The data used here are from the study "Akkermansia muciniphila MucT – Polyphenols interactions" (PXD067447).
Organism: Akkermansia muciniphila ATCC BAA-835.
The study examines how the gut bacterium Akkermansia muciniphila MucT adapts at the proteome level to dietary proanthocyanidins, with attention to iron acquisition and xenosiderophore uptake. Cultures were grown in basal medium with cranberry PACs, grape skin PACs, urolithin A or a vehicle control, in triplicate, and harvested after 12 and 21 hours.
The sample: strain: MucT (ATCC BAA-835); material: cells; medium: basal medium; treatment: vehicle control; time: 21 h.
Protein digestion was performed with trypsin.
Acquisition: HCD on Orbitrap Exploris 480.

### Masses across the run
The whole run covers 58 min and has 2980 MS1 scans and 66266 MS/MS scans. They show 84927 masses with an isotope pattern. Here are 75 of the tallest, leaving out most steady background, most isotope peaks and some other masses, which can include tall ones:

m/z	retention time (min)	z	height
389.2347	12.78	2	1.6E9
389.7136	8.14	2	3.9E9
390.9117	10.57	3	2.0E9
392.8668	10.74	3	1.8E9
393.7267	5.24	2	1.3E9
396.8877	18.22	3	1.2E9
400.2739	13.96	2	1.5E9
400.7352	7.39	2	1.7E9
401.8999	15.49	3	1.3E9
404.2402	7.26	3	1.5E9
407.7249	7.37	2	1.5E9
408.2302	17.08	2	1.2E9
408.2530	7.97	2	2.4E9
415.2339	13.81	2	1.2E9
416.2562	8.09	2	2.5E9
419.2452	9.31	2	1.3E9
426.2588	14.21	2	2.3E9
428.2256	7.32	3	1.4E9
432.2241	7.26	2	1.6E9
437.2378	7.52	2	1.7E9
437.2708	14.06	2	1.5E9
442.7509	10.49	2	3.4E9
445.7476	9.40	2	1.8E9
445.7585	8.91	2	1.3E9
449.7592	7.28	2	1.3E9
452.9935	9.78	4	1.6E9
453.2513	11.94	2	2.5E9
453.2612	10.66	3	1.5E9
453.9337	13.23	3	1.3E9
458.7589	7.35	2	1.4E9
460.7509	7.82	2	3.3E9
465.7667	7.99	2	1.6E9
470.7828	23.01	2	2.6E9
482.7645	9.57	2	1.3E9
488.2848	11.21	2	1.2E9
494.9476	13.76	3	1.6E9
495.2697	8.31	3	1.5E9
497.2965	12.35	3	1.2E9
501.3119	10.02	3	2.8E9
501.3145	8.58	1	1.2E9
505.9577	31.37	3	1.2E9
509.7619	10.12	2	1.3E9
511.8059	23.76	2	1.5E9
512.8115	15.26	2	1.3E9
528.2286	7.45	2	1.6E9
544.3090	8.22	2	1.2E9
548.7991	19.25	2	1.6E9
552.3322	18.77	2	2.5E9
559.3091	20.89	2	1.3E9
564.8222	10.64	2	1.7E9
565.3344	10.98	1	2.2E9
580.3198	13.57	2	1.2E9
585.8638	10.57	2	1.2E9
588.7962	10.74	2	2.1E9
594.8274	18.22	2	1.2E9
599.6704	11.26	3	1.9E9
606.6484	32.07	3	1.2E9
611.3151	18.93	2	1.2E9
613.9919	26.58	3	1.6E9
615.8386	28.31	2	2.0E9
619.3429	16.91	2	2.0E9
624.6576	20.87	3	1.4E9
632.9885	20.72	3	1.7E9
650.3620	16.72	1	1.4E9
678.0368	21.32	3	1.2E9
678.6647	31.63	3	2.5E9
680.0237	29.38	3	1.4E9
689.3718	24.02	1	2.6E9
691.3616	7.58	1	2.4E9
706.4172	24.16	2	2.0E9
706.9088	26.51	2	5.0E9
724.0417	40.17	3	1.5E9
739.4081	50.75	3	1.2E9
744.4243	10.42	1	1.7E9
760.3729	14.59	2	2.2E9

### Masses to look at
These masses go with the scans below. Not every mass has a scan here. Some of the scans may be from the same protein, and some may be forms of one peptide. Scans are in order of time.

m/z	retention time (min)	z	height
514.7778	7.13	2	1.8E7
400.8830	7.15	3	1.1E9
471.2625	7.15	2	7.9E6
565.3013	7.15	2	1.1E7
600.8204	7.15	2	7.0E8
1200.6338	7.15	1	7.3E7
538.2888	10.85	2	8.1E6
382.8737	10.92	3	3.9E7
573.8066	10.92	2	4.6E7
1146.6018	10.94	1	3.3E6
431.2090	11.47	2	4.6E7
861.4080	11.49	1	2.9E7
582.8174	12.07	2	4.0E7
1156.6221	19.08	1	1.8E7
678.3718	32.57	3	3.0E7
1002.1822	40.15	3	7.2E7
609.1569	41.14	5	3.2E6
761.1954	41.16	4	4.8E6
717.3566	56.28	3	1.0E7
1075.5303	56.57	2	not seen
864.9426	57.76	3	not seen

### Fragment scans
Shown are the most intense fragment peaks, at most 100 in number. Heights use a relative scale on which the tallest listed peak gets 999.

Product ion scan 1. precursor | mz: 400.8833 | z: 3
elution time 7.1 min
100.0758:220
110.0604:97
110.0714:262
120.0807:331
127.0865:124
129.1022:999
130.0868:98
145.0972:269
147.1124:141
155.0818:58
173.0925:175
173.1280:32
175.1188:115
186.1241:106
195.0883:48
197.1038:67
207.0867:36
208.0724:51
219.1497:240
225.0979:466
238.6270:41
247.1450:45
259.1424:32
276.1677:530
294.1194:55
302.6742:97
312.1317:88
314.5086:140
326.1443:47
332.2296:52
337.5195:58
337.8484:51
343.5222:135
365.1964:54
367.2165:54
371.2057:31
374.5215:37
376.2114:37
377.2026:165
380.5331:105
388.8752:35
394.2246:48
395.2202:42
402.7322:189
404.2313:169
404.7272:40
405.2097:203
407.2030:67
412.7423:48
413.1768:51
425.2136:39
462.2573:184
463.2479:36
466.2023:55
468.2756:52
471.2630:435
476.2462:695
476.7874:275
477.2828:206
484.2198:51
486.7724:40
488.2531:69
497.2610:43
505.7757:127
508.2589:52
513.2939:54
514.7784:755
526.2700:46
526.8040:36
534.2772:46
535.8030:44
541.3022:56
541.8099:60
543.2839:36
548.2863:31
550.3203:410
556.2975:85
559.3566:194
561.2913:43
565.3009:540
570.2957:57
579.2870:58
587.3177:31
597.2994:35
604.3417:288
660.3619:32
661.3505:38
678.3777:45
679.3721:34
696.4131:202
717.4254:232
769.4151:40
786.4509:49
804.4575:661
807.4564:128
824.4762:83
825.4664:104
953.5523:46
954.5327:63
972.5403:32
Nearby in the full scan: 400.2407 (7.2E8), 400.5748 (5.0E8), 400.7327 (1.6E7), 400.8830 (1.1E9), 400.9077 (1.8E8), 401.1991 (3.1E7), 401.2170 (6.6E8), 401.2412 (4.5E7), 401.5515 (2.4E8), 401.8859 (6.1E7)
Best hit: ATSHSLKAETR, 99%
What each peak is:
m/z 110.0714: immonium H
m/z 145.0972: a2
m/z 155.0818: b2-H2O
m/z 173.0925: b2
m/z 175.1188: y1
m/z 197.1038: int. SH-CO
m/z 207.0867: int. SH-H2O
m/z 225.0979: int. SH
m/z 238.6270: y4 2+
m/z 259.1424: y2-NH3
m/z 276.1677: y2
m/z 294.1194: int. SHS-H2O
m/z 302.6742: y5 2+
m/z 312.1317: int. SHS
m/z 314.5086: y8 3+
m/z 326.1443: int. TSH
m/z 343.5222: y9 3+
m/z 377.2026: y10 3+
m/z 402.7322: y7 2+
m/z 405.2097: y3
m/z 413.1768: int. TSHS
m/z 425.2136: int. SHSL
m/z 462.2573: y8-H2O 2+
m/z 466.2023: b5-H2O
m/z 471.2630: y8 2+
m/z 476.2462: y4
m/z 484.2198: b5
m/z 505.7757: y9-H2O 2+
m/z 514.7784: y9 2+
m/z 556.2975: y10-H2O 2+
m/z 565.3009: y10 2+
m/z 579.2870: b6-H2O
m/z 587.3177: y5-NH3
m/z 597.2994: b6
m/z 604.3417: y5
m/z 717.4254: y6
m/z 786.4509: y7-H2O
m/z 804.4575: y7
Likely co-fragmented peptide: VFKQHGGIGKK, 3+, precursor 400.24. Ions: y1 147.1124, b2 247.1450, y3 332.2296, y6 559.3566, y7 696.4131, y8 824.4762

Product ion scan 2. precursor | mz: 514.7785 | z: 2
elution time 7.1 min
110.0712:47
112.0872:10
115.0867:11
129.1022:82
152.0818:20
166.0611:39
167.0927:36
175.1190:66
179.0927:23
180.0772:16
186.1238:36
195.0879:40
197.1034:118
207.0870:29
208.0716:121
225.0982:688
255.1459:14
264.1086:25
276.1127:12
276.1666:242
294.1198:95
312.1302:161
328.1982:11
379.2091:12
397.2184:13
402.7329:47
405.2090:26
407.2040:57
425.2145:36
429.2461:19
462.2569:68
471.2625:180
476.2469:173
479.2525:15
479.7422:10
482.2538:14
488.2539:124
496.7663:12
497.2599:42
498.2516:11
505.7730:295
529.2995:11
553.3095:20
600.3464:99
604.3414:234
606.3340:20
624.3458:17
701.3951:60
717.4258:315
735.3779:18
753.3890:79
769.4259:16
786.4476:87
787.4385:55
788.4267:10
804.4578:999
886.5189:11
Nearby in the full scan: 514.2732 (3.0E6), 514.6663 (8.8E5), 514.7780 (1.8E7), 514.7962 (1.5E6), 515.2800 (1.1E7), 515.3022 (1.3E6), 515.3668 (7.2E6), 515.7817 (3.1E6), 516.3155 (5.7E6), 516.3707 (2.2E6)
Relative to scan 1, the neutral mass is about 172.09 Da lighter. The two peak together, so the shorter may have broken off the longer in the ion source. Recurring here: scan 1's y2, y3, y4, y5, y6, y7, y7 2+ and y8 2+. Shifted by that mass: that scan's b5 to 312.1302 (b3 here), b6 to 425.2145 (b4 here).
Best hit: SHSLKAETR, 99%
What each peak is:
m/z 110.0712: immonium H
m/z 112.0872: immonium R-NH3
m/z 175.1190: y1
m/z 197.1034: a2
m/z 207.0870: b2-H2O
m/z 225.0982: b2
m/z 276.1666: y2
m/z 294.1198: b3-H2O
m/z 312.1302: b3
m/z 397.2184: a4
m/z 402.7329: y7 2+
m/z 405.2090: y3
m/z 407.2040: b4-H2O
m/z 425.2145: b4
m/z 462.2569: y8-H2O 2+
m/z 471.2625: y8 2+
m/z 476.2469: y4
m/z 505.7730: precursor-H2O 2+
m/z 553.3095: b5
m/z 604.3414: y5
m/z 606.3340: b6-H2O
m/z 624.3458: b6
m/z 717.4258: y6
m/z 735.3779: b7-H2O
m/z 753.3890: b7
m/z 786.4476: y7-H2O
m/z 787.4385: y7-NH3
m/z 804.4578: y7

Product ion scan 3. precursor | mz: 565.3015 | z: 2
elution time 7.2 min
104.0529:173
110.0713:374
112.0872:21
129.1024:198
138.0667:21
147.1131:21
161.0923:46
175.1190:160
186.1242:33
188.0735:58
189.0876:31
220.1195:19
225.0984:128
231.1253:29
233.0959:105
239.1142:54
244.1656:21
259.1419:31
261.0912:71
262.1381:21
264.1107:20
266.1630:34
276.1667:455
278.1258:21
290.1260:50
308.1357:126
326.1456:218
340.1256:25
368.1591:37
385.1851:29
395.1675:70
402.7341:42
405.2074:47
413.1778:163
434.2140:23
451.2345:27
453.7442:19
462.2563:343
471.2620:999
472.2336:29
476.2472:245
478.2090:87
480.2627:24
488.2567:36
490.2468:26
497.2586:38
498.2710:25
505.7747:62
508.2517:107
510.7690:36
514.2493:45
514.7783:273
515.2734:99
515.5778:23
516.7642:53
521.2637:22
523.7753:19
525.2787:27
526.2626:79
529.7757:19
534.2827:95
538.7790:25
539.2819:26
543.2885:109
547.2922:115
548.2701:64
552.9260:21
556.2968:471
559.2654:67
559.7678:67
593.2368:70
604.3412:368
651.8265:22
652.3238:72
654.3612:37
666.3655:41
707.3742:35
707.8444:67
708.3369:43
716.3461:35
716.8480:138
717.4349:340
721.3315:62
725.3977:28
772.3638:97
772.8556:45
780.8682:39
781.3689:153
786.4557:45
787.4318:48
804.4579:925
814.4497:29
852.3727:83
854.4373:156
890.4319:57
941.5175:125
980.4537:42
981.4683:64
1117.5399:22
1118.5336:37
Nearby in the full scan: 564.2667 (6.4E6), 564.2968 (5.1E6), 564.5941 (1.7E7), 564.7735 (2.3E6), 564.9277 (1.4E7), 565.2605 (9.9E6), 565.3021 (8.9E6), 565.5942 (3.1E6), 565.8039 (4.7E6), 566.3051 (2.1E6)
Relative to scan 1, this peptide measures about 71.04 Da lighter. The two peak together, so the shorter may have broken off the longer in the ion source. Shared peaks include scan 1's y2, y3, y4, y5, y7, y7 2+, y8 2+ and y9 2+. Shifted by that mass: scan 1's b5 to 413.1778 (b4 here), b6 to 526.2626 (b5 here).
Best hit: TSHSLKAETR, 99%
What each peak is:
m/z 110.0713: immonium H
m/z 112.0872: immonium R-NH3
m/z 161.0923: a2
m/z 175.1190: y1
m/z 189.0876: b2
m/z 225.0984: int. SH
m/z 259.1419: y2-NH3
m/z 276.1667: y2
m/z 308.1357: b3-H2O
m/z 326.1456: b3
m/z 385.1851: a4
m/z 395.1675: b4-H2O
m/z 402.7341: y7 2+
m/z 405.2074: y3
m/z 413.1778: b4
m/z 462.2563: y8-H2O 2+
m/z 471.2620: y8 2+
m/z 476.2472: y4
m/z 498.2710: a5
m/z 505.7747: y9-H2O 2+
m/z 508.2517: b5-H2O
m/z 514.7783: y9 2+
m/z 526.2626: b5
m/z 556.2968: precursor-H2O 2+
m/z 604.3412: y5
m/z 654.3612: b6
m/z 725.3977: b7
m/z 787.4318: y7-NH3
m/z 804.4579: y7
m/z 854.4373: b8
m/z 941.5175: y8

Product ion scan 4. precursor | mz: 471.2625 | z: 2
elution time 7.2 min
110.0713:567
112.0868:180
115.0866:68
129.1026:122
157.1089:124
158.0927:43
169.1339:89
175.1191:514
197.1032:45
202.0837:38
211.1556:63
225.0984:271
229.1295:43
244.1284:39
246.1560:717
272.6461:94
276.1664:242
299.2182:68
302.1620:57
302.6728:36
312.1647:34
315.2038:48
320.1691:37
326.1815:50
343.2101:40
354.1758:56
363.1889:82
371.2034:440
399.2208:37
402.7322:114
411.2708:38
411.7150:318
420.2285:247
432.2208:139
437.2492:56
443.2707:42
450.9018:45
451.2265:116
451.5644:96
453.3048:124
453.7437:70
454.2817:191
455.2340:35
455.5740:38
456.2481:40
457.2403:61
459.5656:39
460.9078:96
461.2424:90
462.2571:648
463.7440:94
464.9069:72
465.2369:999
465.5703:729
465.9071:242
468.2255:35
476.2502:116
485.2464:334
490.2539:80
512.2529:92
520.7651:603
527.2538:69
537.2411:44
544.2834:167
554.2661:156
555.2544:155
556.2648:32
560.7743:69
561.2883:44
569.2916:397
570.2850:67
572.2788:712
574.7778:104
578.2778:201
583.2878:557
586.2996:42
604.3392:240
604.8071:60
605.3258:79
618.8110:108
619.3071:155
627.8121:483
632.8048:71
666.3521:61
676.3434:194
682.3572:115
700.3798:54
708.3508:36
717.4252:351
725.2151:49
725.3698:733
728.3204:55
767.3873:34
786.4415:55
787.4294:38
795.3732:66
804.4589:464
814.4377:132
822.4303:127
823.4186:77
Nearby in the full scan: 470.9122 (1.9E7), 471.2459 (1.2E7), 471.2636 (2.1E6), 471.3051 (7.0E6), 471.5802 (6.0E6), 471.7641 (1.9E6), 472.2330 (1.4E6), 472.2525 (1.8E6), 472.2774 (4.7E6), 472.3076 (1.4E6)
Relative to scan 2, the neutral mass is about 87.03 Da lighter. The two peak together, so the shorter may have broken off the longer in the ion source. Shared peaks include scan 2's y1, y2, y4, y5, y6, y7 and y7 2+. Shifted by that mass: that scan's b3 to 225.0984 (b2 here), b7 to 666.3521 (b6 here).
Best hit: HSLKAETR, 99%
What each peak is:
m/z 110.0713: immonium H
m/z 112.0868: immonium R-NH3
m/z 157.1089: y1-H2O
m/z 158.0927: y1-NH3
m/z 175.1191: y1
m/z 197.1032: a2
m/z 225.0984: b2
m/z 276.1664: y2
m/z 302.6728: y5 2+
m/z 320.1691: b3-H2O
m/z 402.7322: y7 2+
m/z 462.2571: precursor-H2O 2+
m/z 476.2502: y4
m/z 604.3392: y5
m/z 666.3521: b6
m/z 717.4252: y6
m/z 786.4415: y7-H2O
m/z 787.4294: y7-NH3
m/z 804.4589: y7

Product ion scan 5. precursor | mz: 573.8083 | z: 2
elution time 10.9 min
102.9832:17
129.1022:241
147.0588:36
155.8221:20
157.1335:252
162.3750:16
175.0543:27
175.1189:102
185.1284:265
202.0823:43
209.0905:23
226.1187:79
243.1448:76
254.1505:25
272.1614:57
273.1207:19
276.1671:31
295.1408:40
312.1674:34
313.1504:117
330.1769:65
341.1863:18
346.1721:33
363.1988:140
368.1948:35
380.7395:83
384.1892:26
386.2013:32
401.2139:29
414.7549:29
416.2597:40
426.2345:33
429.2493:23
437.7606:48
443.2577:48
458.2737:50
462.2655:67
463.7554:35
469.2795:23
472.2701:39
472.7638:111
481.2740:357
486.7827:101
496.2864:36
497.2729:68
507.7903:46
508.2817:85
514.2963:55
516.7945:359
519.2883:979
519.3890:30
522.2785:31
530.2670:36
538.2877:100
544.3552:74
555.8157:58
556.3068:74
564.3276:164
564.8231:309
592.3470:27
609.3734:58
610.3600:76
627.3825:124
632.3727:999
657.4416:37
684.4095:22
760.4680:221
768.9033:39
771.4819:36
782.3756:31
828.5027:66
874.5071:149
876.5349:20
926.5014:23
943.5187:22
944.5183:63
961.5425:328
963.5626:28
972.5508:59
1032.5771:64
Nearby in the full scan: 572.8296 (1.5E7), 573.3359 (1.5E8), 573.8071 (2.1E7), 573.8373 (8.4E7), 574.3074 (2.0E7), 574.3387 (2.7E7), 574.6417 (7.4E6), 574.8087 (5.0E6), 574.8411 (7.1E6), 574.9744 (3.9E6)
Best hit: ACGSGNLKQLR, 90%
What each peak is:
m/z 147.0588: a2
m/z 175.0543: b2
m/z 175.1189: y1
m/z 414.7549: y7 2+
m/z 416.2597: y3
m/z 458.2737: y8 2+
m/z 486.7827: y9 2+
m/z 538.2877: y10 2+
m/z 544.3552: y4
m/z 657.4416: y5
m/z 771.4819: y6
m/z 828.5027: y7
m/z 972.5508: y9
Likely co-fragmented peptide: LASNKLGVSTR, 2+, precursor 573.33. Ions: b2 185.1284, b3 272.1614, y2 276.1671, y3 363.1988, b4 386.2013, y4 462.2655, b5 514.2963, y5 519.2883, b6 627.3825, y6 632.3727, y7 760.4680, y8 874.5071, y9 961.5425, y10 1032.5771

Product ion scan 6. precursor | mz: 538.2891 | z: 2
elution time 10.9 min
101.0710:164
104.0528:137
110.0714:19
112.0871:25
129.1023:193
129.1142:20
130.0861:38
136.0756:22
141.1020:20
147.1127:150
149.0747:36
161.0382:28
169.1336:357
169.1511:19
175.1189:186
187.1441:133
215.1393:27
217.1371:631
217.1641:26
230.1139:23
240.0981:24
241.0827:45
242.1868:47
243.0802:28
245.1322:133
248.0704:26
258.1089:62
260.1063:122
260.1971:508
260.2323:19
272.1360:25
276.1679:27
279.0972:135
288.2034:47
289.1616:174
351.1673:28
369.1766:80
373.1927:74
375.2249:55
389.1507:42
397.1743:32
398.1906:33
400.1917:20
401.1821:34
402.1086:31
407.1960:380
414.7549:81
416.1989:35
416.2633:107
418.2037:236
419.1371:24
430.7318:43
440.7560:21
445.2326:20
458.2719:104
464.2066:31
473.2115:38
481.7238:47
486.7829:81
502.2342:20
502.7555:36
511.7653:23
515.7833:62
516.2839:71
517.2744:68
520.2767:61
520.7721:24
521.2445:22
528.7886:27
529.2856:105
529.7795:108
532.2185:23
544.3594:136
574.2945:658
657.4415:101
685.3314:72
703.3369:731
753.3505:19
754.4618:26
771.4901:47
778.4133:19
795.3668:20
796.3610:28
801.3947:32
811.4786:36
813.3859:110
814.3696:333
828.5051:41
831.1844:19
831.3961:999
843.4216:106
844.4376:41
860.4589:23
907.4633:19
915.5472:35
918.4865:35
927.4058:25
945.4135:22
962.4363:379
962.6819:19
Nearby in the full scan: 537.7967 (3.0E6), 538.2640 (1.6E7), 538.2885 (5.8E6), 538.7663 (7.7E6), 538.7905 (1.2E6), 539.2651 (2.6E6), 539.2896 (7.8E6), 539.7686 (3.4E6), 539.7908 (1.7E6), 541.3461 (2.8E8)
Against scan 5, the neutral mass is about 71.04 Da lighter. Recurring here: scan 5's y3, y4, y5, y6, y7, y7 2+, y8 2+ and y9 2+.
Best hit: CGSGNLKQLR, 90%
What each peak is:
m/z 101.0710: immonium Q
m/z 112.0871: immonium R-NH3
m/z 129.1142: immonium R
m/z 161.0382: b2
m/z 175.1189: y1
m/z 248.0704: b3
m/z 288.2034: y2
m/z 402.1086: b5-NH3
m/z 414.7549: y7 2+
m/z 416.2633: y3
m/z 419.1371: b5
m/z 458.2719: y8 2+
m/z 486.7829: y9 2+
m/z 529.2856: precursor-H2O 2+
m/z 529.7795: precursor-NH3 2+
m/z 532.2185: b6
m/z 544.3594: y4
m/z 657.4415: y5
m/z 754.4618: y6-NH3
m/z 771.4901: y6
m/z 811.4786: y7-NH3
m/z 828.5051: y7
m/z 915.5472: y8

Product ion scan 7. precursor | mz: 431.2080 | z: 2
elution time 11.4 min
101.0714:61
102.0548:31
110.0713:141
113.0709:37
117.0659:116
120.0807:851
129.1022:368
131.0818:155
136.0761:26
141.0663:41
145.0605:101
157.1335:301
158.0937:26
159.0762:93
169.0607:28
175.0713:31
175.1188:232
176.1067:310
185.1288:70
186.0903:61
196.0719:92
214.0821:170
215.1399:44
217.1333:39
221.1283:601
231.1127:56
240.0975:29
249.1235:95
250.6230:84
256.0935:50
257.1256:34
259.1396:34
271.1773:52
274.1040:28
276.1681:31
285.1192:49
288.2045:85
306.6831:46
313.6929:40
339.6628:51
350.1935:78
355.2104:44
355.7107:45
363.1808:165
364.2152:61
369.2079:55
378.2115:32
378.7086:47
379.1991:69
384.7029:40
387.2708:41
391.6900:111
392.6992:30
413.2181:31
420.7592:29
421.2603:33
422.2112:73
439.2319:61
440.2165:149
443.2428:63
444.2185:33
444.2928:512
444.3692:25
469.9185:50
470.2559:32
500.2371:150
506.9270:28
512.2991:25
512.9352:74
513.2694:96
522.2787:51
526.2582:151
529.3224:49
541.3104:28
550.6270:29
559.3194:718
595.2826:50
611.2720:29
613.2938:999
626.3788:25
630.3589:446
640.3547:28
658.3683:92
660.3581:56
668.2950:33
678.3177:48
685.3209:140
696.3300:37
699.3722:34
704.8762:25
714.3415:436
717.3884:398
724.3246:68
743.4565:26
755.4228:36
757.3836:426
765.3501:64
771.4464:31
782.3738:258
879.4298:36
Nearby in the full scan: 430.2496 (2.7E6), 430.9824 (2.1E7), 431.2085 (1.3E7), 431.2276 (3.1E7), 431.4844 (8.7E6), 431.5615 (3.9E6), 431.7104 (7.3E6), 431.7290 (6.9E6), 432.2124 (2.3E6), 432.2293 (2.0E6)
Best hit: FTSSYTR, 99%
What each peak is:
m/z 120.0807: immonium F
m/z 136.0761: immonium Y
m/z 158.0937: y1-NH3
m/z 175.1188: y1
m/z 221.1283: a2
m/z 231.1127: b2-H2O
m/z 249.1235: b2
m/z 259.1396: y2-NH3
m/z 276.1681: y2
m/z 439.2319: y3
m/z 526.2582: y4
m/z 595.2826: y5-H2O
m/z 613.2938: y5
m/z 696.3300: y6-H2O
m/z 714.3415: y6
Likely co-fragmented peptide: ALEKRPFPPGQHGMR, 4+, precursor 430.98. Ions: b2 185.1288, y3 363.1808, y4 500.2371, y6 685.3209, y7 782.3738, y8 879.4298

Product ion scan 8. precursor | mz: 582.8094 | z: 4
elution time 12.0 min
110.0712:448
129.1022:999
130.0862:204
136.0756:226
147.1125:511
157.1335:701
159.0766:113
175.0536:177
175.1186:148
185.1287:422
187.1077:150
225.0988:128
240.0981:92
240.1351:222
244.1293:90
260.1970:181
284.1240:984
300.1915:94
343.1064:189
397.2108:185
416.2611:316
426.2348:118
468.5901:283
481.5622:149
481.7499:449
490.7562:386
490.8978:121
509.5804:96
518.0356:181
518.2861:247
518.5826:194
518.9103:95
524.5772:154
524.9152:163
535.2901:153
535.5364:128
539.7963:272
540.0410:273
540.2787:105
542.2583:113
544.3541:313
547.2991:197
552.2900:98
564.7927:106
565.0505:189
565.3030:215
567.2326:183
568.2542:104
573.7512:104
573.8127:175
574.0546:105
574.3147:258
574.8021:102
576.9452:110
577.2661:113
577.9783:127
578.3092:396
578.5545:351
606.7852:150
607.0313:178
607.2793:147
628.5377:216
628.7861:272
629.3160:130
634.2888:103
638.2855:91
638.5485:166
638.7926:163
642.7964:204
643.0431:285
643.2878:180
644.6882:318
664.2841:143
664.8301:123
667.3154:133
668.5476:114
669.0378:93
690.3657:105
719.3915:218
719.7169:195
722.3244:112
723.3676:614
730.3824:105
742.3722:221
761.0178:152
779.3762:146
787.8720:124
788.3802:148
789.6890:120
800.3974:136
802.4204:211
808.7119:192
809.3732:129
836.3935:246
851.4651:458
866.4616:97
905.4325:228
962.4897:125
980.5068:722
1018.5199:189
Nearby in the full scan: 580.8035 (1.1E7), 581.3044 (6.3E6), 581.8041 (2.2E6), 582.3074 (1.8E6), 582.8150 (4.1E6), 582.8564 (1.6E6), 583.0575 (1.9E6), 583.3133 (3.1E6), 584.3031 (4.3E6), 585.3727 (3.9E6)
Compared with scan 1, this peptide measures about 1127.58 Da heavier. The peaks in common include scan 1's y1. Shifted by that mass, divided by the ion's charge: scan 1's y4 2+ to 802.4204 (y15 2+ here), y5 2+ to 866.4616 (y16 2+ here), y8 3+ to 690.3657 (y19 3+ here), y9 3+ to 719.3915 (y20 3+ here).
Best hit: ATSHSLKAETRACGSGNLKQLR, 99%
What each peak is:
m/z 110.0712: immonium H
m/z 175.1186: y1
m/z 416.2611: y3
m/z 468.5901: y13 3+
m/z 535.2901: y15 3+
m/z 544.3541: y4
m/z 564.7927: y11-H2O 2+
m/z 565.0505: y21 4+
m/z 565.3030: y11-NH3 2+
m/z 573.8127: y11 2+
m/z 577.9783: y16 3+
m/z 578.3092: precursor-H2O 4+
m/z 578.5545: precursor-NH3 4+
m/z 644.6882: y18 3+
m/z 690.3657: y19 3+
m/z 719.3915: y20 3+
m/z 779.3762: b16 2+
m/z 802.4204: y15 2+
m/z 836.3935: b17 2+
m/z 866.4616: y16 2+
Likely co-fragmented peptide: AIEKGNEYLK, 2+, precursor 582.82. Ions: y1 147.1125, b2 185.1287, y2 260.1970, y6 723.3676, b7 742.3722, y7 851.4651, b8 905.4325, y8 980.5068, b9 1018.5199

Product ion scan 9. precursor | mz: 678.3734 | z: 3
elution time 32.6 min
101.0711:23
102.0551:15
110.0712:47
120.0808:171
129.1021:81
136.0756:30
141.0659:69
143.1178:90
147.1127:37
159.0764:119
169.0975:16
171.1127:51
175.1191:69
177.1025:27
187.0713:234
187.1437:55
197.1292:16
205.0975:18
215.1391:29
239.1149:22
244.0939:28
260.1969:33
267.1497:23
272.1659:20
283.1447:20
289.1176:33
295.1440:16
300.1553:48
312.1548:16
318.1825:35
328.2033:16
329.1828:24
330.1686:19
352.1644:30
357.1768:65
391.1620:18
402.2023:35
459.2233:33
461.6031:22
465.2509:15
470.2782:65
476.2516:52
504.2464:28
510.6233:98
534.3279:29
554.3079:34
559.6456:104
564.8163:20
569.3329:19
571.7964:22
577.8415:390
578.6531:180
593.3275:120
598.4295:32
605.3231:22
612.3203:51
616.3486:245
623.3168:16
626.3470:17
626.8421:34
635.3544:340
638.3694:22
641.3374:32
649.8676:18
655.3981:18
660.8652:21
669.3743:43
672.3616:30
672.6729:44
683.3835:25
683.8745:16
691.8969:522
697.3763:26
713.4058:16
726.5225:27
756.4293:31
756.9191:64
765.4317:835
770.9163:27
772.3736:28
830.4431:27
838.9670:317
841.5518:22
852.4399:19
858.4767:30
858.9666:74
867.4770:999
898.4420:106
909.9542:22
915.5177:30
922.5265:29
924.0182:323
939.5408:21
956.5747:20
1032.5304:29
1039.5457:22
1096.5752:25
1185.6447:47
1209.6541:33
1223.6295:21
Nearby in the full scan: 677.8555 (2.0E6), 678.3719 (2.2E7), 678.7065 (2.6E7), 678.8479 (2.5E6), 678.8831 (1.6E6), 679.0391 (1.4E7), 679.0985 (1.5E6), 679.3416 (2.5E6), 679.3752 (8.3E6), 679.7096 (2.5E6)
Best hit: GELGFFLDSKGGGLPNRLR, 99%
What each peak is:
m/z 102.0551: immonium E
m/z 120.0808: immonium F
m/z 143.1178: int. LG-CO
m/z 159.0764: a2
m/z 171.1127: int. LG
m/z 175.1191: y1
m/z 177.1025: int. GF-CO
m/z 187.0713: b2
m/z 205.0975: int. GF
m/z 267.1497: int. FF-CO
m/z 295.1440: int. FF
m/z 300.1553: b3
m/z 318.1825: int. LGF
m/z 328.2033: y5 2+
m/z 329.1828: a4
m/z 352.1644: int. GFF
m/z 357.1768: b4
m/z 465.2509: int. LGFF
m/z 470.2782: y9 2+
m/z 476.2516: a5
m/z 504.2464: b5
m/z 534.3279: y10 2+
m/z 569.3329: y11-NH3 2+
m/z 577.8415: y11 2+
m/z 578.6531: y16 3+
m/z 616.3486: y17 3+
m/z 626.3470: y12-H2O 2+
m/z 626.8421: y12-NH3 2+
m/z 635.3544: y12 2+
m/z 638.3694: y5-NH3
m/z 655.3981: y5
m/z 672.3616: precursor-H2O 3+
m/z 683.3835: y13-NH3 2+
m/z 691.8969: y13 2+
m/z 756.4293: y14-H2O 2+
m/z 756.9191: y14-NH3 2+
m/z 765.4317: y14 2+
m/z 838.9670: y15 2+
m/z 858.4767: y16-H2O 2+
m/z 858.9666: y16-NH3 2+
m/z 867.4770: y16 2+
m/z 922.5265: y9-NH3
m/z 924.0182: y17 2+
m/z 939.5408: y9
Likely co-fragmented peptide: AGRTDVLKVMNEAIAAPAQMSPNAPR, 4+, precursor 677.86. Ions: y5 554.3079, y6 641.3374, y7 772.3736, b11 1185.6447

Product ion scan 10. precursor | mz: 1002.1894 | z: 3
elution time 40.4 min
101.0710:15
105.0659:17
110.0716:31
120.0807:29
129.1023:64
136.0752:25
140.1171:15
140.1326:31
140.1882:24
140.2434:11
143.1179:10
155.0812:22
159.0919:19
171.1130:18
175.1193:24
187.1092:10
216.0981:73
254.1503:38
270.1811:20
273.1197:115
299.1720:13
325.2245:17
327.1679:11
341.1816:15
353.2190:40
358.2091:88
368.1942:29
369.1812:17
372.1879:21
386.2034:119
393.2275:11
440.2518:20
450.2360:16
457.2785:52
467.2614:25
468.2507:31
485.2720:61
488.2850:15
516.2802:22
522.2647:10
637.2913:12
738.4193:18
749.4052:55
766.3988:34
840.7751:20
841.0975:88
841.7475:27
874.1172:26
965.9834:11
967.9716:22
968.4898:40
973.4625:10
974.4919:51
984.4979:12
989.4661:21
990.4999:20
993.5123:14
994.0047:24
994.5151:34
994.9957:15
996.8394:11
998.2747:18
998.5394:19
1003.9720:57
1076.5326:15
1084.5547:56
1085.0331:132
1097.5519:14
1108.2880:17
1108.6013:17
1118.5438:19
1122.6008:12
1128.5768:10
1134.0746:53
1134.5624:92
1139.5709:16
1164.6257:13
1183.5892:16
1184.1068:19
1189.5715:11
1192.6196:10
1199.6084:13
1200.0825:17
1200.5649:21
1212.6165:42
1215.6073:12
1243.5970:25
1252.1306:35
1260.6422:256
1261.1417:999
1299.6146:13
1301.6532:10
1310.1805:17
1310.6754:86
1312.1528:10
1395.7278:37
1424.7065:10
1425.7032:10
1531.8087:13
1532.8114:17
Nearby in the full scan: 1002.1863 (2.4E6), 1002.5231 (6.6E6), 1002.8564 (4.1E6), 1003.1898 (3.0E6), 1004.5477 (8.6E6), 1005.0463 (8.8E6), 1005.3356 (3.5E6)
Best hit: SQGLVPGVVYGPGFDNVNIQVDAREFAR, 90%
What each peak is:
m/z 101.0710: immonium Q
m/z 120.0807: immonium F
m/z 136.0752: immonium Y
m/z 175.1193: y1
m/z 216.0981: b2
m/z 254.1503: int. VPG
m/z 270.1811: int. GLV
m/z 273.1197: b3
m/z 299.1720: int. QGL
m/z 353.2190: int. VPGV
m/z 358.2091: a4
m/z 368.1942: b4-H2O
m/z 369.1812: b4-NH3
m/z 386.2034: b4
m/z 393.2275: y3
m/z 457.2785: a5
m/z 467.2614: b5-H2O
m/z 468.2507: b5-NH3
m/z 485.2720: b5
m/z 516.2802: int. PGVVY
m/z 522.2647: y4
m/z 738.4193: b8
m/z 749.4052: y6
m/z 766.3988: y13 2+
m/z 965.9834: y17-NH3 2+
m/z 974.4919: y17 2+
m/z 994.0047: y18-H2O 2+
m/z 994.5151: y18-H2O 2+ iso1
m/z 1134.0746: y20 2+
m/z 1183.5892: y21 2+
m/z 1252.1306: y23-NH3 2+
m/z 1260.6422: y23 2+
m/z 1301.6532: y11-NH3
m/z 1310.1805: y24 2+
m/z 1531.8087: y13
m/z 1532.8114: y13 iso1

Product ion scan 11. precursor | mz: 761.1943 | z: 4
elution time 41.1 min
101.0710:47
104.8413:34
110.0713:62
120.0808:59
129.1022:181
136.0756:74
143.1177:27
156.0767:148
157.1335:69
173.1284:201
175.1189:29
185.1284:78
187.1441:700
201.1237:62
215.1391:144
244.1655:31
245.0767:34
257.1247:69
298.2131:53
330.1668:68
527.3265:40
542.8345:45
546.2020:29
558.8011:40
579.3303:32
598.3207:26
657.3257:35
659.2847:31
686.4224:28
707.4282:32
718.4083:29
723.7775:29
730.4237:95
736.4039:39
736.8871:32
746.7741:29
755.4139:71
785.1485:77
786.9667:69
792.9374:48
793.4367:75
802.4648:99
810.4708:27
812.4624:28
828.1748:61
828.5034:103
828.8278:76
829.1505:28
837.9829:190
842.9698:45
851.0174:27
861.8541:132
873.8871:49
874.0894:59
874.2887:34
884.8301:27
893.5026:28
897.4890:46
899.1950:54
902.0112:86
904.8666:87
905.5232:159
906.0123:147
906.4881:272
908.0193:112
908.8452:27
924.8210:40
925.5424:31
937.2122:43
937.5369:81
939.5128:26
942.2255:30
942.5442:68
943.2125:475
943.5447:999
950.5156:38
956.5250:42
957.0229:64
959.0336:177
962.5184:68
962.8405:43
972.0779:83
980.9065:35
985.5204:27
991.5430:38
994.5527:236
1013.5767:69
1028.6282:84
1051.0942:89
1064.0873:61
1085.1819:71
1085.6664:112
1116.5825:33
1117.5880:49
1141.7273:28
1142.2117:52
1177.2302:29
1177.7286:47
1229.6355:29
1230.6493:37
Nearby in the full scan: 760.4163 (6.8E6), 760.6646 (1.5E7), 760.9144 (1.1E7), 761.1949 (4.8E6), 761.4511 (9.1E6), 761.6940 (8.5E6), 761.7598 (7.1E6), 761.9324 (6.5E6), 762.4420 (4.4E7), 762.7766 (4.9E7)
Best hit: TLDETEALLLKNKIFIDRLQGVGVISR, 99%
What each peak is:
m/z 101.0710: immonium Q
m/z 120.0808: immonium F
m/z 175.1189: y1
m/z 187.1441: a2
m/z 215.1391: b2
m/z 298.2131: int. ALL
m/z 330.1668: b3
m/z 542.8345: y10 2+
m/z 723.7775: y19 3+
m/z 730.4237: y13 2+
m/z 785.1485: y21 3+
m/z 786.9667: y14 2+
m/z 828.1748: y22 3+
m/z 828.5034: y22 3+ iso1
m/z 851.0174: y15 2+
m/z 861.8541: y23 3+
m/z 904.8666: y24 3+
m/z 908.0193: y16 2+
m/z 943.2125: y25 3+
m/z 943.5447: y25 3+ iso1
m/z 972.0779: y17 2+
m/z 980.9065: y26 3+
m/z 1028.6282: y18 2+
m/z 1085.1819: y19 2+
m/z 1141.7273: y20 2+
m/z 1177.2302: y21 2+
m/z 1177.7286: y21 2+ iso1

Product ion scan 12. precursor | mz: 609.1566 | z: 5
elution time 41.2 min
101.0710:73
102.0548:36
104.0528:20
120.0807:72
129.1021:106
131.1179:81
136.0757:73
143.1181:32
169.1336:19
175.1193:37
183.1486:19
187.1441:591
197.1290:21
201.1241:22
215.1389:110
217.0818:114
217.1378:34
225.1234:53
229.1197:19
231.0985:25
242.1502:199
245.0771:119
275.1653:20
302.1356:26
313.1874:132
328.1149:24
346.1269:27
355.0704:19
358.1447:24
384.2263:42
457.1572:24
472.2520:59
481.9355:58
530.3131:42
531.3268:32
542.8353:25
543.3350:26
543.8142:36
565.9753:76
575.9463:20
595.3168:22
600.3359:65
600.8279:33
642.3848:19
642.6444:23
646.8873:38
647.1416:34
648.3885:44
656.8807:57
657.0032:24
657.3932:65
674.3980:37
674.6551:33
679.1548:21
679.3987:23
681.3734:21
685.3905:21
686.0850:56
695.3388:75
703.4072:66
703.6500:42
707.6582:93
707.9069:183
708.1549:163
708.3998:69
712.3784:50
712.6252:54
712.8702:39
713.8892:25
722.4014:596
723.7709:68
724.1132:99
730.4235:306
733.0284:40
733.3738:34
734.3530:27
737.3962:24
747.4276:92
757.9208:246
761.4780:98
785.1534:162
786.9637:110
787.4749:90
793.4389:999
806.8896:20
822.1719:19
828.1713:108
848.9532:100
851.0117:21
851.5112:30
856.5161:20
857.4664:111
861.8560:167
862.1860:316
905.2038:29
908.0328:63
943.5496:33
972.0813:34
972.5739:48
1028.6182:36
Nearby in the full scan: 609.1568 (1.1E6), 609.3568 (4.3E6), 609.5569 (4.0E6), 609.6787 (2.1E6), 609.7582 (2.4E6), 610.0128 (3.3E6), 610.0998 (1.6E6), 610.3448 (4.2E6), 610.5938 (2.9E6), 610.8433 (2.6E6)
Same neutral mass as scan 11, in a different charge state and at about the same time. Shared peaks include that scan's y15 2+, y16 2+, y17 2+, y18 2+, y19 3+, y21 3+, y22 3+ and y23 3+.
Best hit: TLDETEALLLKNKIFIDRLQGVGVISR, 99%
What each peak is:
m/z 101.0710: immonium Q
m/z 102.0548: immonium E
m/z 120.0807: immonium F
m/z 175.1193: y1
m/z 187.1441: a2
m/z 197.1290: b2-H2O
m/z 215.1389: b2
m/z 302.1356: int. TEA
m/z 313.1874: int. GVGV
m/z 328.1149: int. DET-H2O
m/z 346.1269: int. DET
m/z 531.3268: y5
m/z 542.8353: y10 2+
m/z 543.3350: y10 2+ iso1
m/z 648.3885: y17 3+
m/z 656.8807: y12 2+
m/z 686.0850: y18 3+
m/z 723.7709: y19 3+
m/z 730.4235: y13 2+
m/z 761.4780: y20 3+
m/z 785.1534: y21 3+
m/z 786.9637: y14 2+
m/z 828.1713: y22 3+
m/z 851.0117: y15 2+
m/z 851.5112: y15 2+ iso1
m/z 861.8560: y23 3+
m/z 862.1860: y23 3+ iso1
m/z 908.0328: y16 2+
m/z 972.0813: y17 2+
m/z 1028.6182: y18 2+

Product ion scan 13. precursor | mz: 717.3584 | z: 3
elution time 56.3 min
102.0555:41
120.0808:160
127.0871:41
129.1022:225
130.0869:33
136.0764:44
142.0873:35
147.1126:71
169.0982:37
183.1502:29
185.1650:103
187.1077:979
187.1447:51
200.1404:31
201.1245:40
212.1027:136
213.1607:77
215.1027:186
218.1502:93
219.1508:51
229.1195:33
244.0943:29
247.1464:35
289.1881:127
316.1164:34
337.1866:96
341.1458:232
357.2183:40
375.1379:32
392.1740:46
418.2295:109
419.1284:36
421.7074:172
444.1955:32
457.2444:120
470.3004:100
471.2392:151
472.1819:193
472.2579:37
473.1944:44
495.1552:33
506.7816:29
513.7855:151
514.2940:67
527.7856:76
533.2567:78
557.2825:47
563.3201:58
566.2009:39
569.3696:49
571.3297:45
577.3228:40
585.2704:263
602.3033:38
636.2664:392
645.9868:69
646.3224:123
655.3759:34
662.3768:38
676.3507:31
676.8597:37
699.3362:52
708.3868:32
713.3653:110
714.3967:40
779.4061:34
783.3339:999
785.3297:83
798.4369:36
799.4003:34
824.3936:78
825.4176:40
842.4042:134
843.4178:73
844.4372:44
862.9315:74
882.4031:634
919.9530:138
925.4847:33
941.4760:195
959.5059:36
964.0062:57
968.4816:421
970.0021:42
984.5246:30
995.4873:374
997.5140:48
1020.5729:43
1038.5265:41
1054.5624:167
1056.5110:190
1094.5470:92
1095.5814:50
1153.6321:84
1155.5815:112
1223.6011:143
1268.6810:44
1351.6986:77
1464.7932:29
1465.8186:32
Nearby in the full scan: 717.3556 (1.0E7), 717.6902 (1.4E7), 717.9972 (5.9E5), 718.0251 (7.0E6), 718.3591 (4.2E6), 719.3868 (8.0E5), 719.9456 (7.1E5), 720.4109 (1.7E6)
Best hit: DVPNEMLKEVLVFCDEAAK, 99%
What each peak is:
m/z 102.0555: immonium E
m/z 120.0808: immonium F
m/z 129.1022: y1-H2O
m/z 130.0869: y1-NH3
m/z 147.1126: y1
m/z 185.1650: int. VL-CO
m/z 187.1077: a2
m/z 200.1404: y2-H2O
m/z 201.1245: y2-NH3
m/z 212.1027: int. PN
m/z 213.1607: int. VL
m/z 215.1027: b2
m/z 218.1502: y2
m/z 219.1508: int. VF-CO
m/z 229.1195: int. EV
m/z 244.0943: int. NE
m/z 247.1464: int. VF
m/z 289.1881: y3
m/z 316.1164: int. DEA
m/z 341.1458: int. PNE
m/z 392.1740: y7 2+
m/z 418.2295: y4
m/z 470.3004: int. LKEV
m/z 495.1552: int. FCDE
m/z 533.2567: y5
m/z 585.2704: int. PNEML
m/z 636.2664: y6
m/z 645.9868: y17 3+
m/z 646.3224: y17 3+ iso1
m/z 676.3507: y12 2+
m/z 713.3653: int. PNEMLK
m/z 783.3339: y7
m/z 862.9315: y15 2+
m/z 882.4031: y8
m/z 919.9530: y16 2+
m/z 968.4816: y17 2+
m/z 995.4873: y9
m/z 1056.5110: b9
m/z 1094.5470: y10
m/z 1155.5815: b10
m/z 1223.6011: y11
m/z 1351.6986: y12
m/z 1464.7932: y13

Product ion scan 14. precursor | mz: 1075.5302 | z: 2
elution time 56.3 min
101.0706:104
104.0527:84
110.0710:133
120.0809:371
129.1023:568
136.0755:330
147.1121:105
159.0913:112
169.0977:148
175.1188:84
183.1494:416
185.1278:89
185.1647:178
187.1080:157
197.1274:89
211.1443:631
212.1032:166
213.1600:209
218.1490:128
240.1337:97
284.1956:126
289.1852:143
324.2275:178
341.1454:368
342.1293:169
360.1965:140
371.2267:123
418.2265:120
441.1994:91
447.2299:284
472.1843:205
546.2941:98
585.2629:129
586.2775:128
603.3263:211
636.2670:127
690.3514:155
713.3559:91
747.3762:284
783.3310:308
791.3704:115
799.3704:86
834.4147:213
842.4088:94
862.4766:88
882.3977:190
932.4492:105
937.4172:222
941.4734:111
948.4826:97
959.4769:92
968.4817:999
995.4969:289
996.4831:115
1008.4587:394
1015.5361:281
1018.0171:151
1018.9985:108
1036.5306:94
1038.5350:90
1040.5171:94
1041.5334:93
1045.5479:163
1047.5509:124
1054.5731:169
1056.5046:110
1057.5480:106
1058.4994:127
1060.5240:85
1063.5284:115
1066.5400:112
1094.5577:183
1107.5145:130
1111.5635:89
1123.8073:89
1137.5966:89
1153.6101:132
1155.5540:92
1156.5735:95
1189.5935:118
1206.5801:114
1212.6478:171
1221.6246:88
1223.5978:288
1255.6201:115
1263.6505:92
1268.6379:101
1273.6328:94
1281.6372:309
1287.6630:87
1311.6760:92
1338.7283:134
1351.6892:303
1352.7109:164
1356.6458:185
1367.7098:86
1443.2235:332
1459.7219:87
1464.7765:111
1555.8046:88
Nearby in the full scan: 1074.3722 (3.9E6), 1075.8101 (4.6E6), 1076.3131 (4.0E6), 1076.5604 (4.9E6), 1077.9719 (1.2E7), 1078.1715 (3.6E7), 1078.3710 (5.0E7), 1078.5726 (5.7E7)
Same neutral mass as scan 13, at another charge and at about the same time. The peaks in common include scan 13's y7, y8, y9, y10, y11, y12, y13 and y17 2+.
Best hit: DVPNEMLKEVLVFCDEAAK, 99%
What each peak is:
m/z 104.0527: immonium M
m/z 120.0809: immonium F
m/z 129.1023: y1-H2O
m/z 147.1121: y1
m/z 187.1080: a2
m/z 218.1490: y2
m/z 289.1852: y3
m/z 341.1454: int. PNE
m/z 371.2267: int. LKE
m/z 418.2265: y4
m/z 472.1843: int. PNEM
m/z 636.2670: y6
m/z 783.3310: y7
m/z 799.3704: b7
m/z 882.3977: y8
m/z 959.4769: y17-H2O 2+
m/z 968.4817: y17 2+
m/z 995.4969: y9
m/z 1018.0171: y18 2+
m/z 1056.5046: b9
m/z 1066.5400: precursor-H2O 2+
m/z 1094.5577: y10
m/z 1155.5540: b10
m/z 1206.5801: y11-NH3
m/z 1223.5978: y11
m/z 1268.6379: b11
m/z 1351.6892: y12
m/z 1367.7098: b12
m/z 1464.7765: y13

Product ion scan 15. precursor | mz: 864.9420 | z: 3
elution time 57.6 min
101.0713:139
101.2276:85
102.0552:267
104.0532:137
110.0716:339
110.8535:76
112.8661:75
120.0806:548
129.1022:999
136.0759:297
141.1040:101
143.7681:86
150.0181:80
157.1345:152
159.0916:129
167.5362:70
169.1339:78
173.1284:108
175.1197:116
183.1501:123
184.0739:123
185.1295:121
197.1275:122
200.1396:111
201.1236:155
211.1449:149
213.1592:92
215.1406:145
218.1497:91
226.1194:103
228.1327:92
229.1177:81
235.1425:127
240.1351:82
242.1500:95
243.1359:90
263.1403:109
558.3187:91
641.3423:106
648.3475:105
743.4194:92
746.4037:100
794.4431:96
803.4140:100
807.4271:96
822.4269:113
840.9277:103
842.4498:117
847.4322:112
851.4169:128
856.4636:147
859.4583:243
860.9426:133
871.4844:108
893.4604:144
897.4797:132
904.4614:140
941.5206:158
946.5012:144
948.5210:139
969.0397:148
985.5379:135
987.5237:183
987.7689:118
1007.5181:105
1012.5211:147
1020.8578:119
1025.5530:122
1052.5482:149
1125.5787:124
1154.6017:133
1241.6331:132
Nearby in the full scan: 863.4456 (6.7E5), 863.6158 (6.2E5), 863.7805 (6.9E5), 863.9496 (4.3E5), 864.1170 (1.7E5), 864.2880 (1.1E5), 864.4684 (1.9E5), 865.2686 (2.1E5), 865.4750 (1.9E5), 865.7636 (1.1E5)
Best hit: none found

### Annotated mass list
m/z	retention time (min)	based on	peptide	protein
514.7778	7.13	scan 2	SHSLKAETR	rplY
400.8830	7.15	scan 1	ATSHSLKAETR	rplY
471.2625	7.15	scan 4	HSLKAETR	rplY
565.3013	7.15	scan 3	TSHSLKAETR	rplY
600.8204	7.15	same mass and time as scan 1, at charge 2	ATSHSLKAETR	rplY
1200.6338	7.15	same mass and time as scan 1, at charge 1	ATSHSLKAETR	rplY
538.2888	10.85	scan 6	CGSGNLKQLR	rplY
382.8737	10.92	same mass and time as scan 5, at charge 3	ACGSGNLKQLR	rplY
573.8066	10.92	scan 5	ACGSGNLKQLR	rplY
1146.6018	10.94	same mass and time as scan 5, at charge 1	ACGSGNLKQLR	rplY
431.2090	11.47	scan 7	FTSSYTR	nuoD
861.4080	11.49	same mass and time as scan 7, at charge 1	FTSSYTR	nuoD
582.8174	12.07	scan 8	ATSHSLKAETRACGSGNLKQLR	rplY
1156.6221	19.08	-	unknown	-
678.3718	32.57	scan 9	GELGFFLDSKGGGLPNRLR	nuoD
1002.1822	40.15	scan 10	SQGLVPGVVYGPGFDNVNIQVDAREFAR	rplY
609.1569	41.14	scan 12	TLDETEALLLKNKIFIDRLQGVGVISR	nuoD
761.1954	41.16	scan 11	TLDETEALLLKNKIFIDRLQGVGVISR	nuoD
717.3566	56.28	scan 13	DVPNEMLKEVLVFCDEAAK	nuoD
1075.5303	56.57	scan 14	DVPNEMLKEVLVFCDEAAK	nuoD
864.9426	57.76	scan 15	unknown	-

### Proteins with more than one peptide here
- Scans 1, 2, 3, 4, 5, 6, 8 and 10: 8 peptides of Large ribosomal subunit protein bL25 (rplY, B2UL21). These scans cover residues 2-51 of its 201 residues.
- Scans 7, 9, 11, 12, 13 and 14: 4 peptides of NADH-quinone oxidoreductase subunit D (nuoD, B2ULZ0). These scans cover residues 173-179, 186-231 and 356-374 of its 414 residues.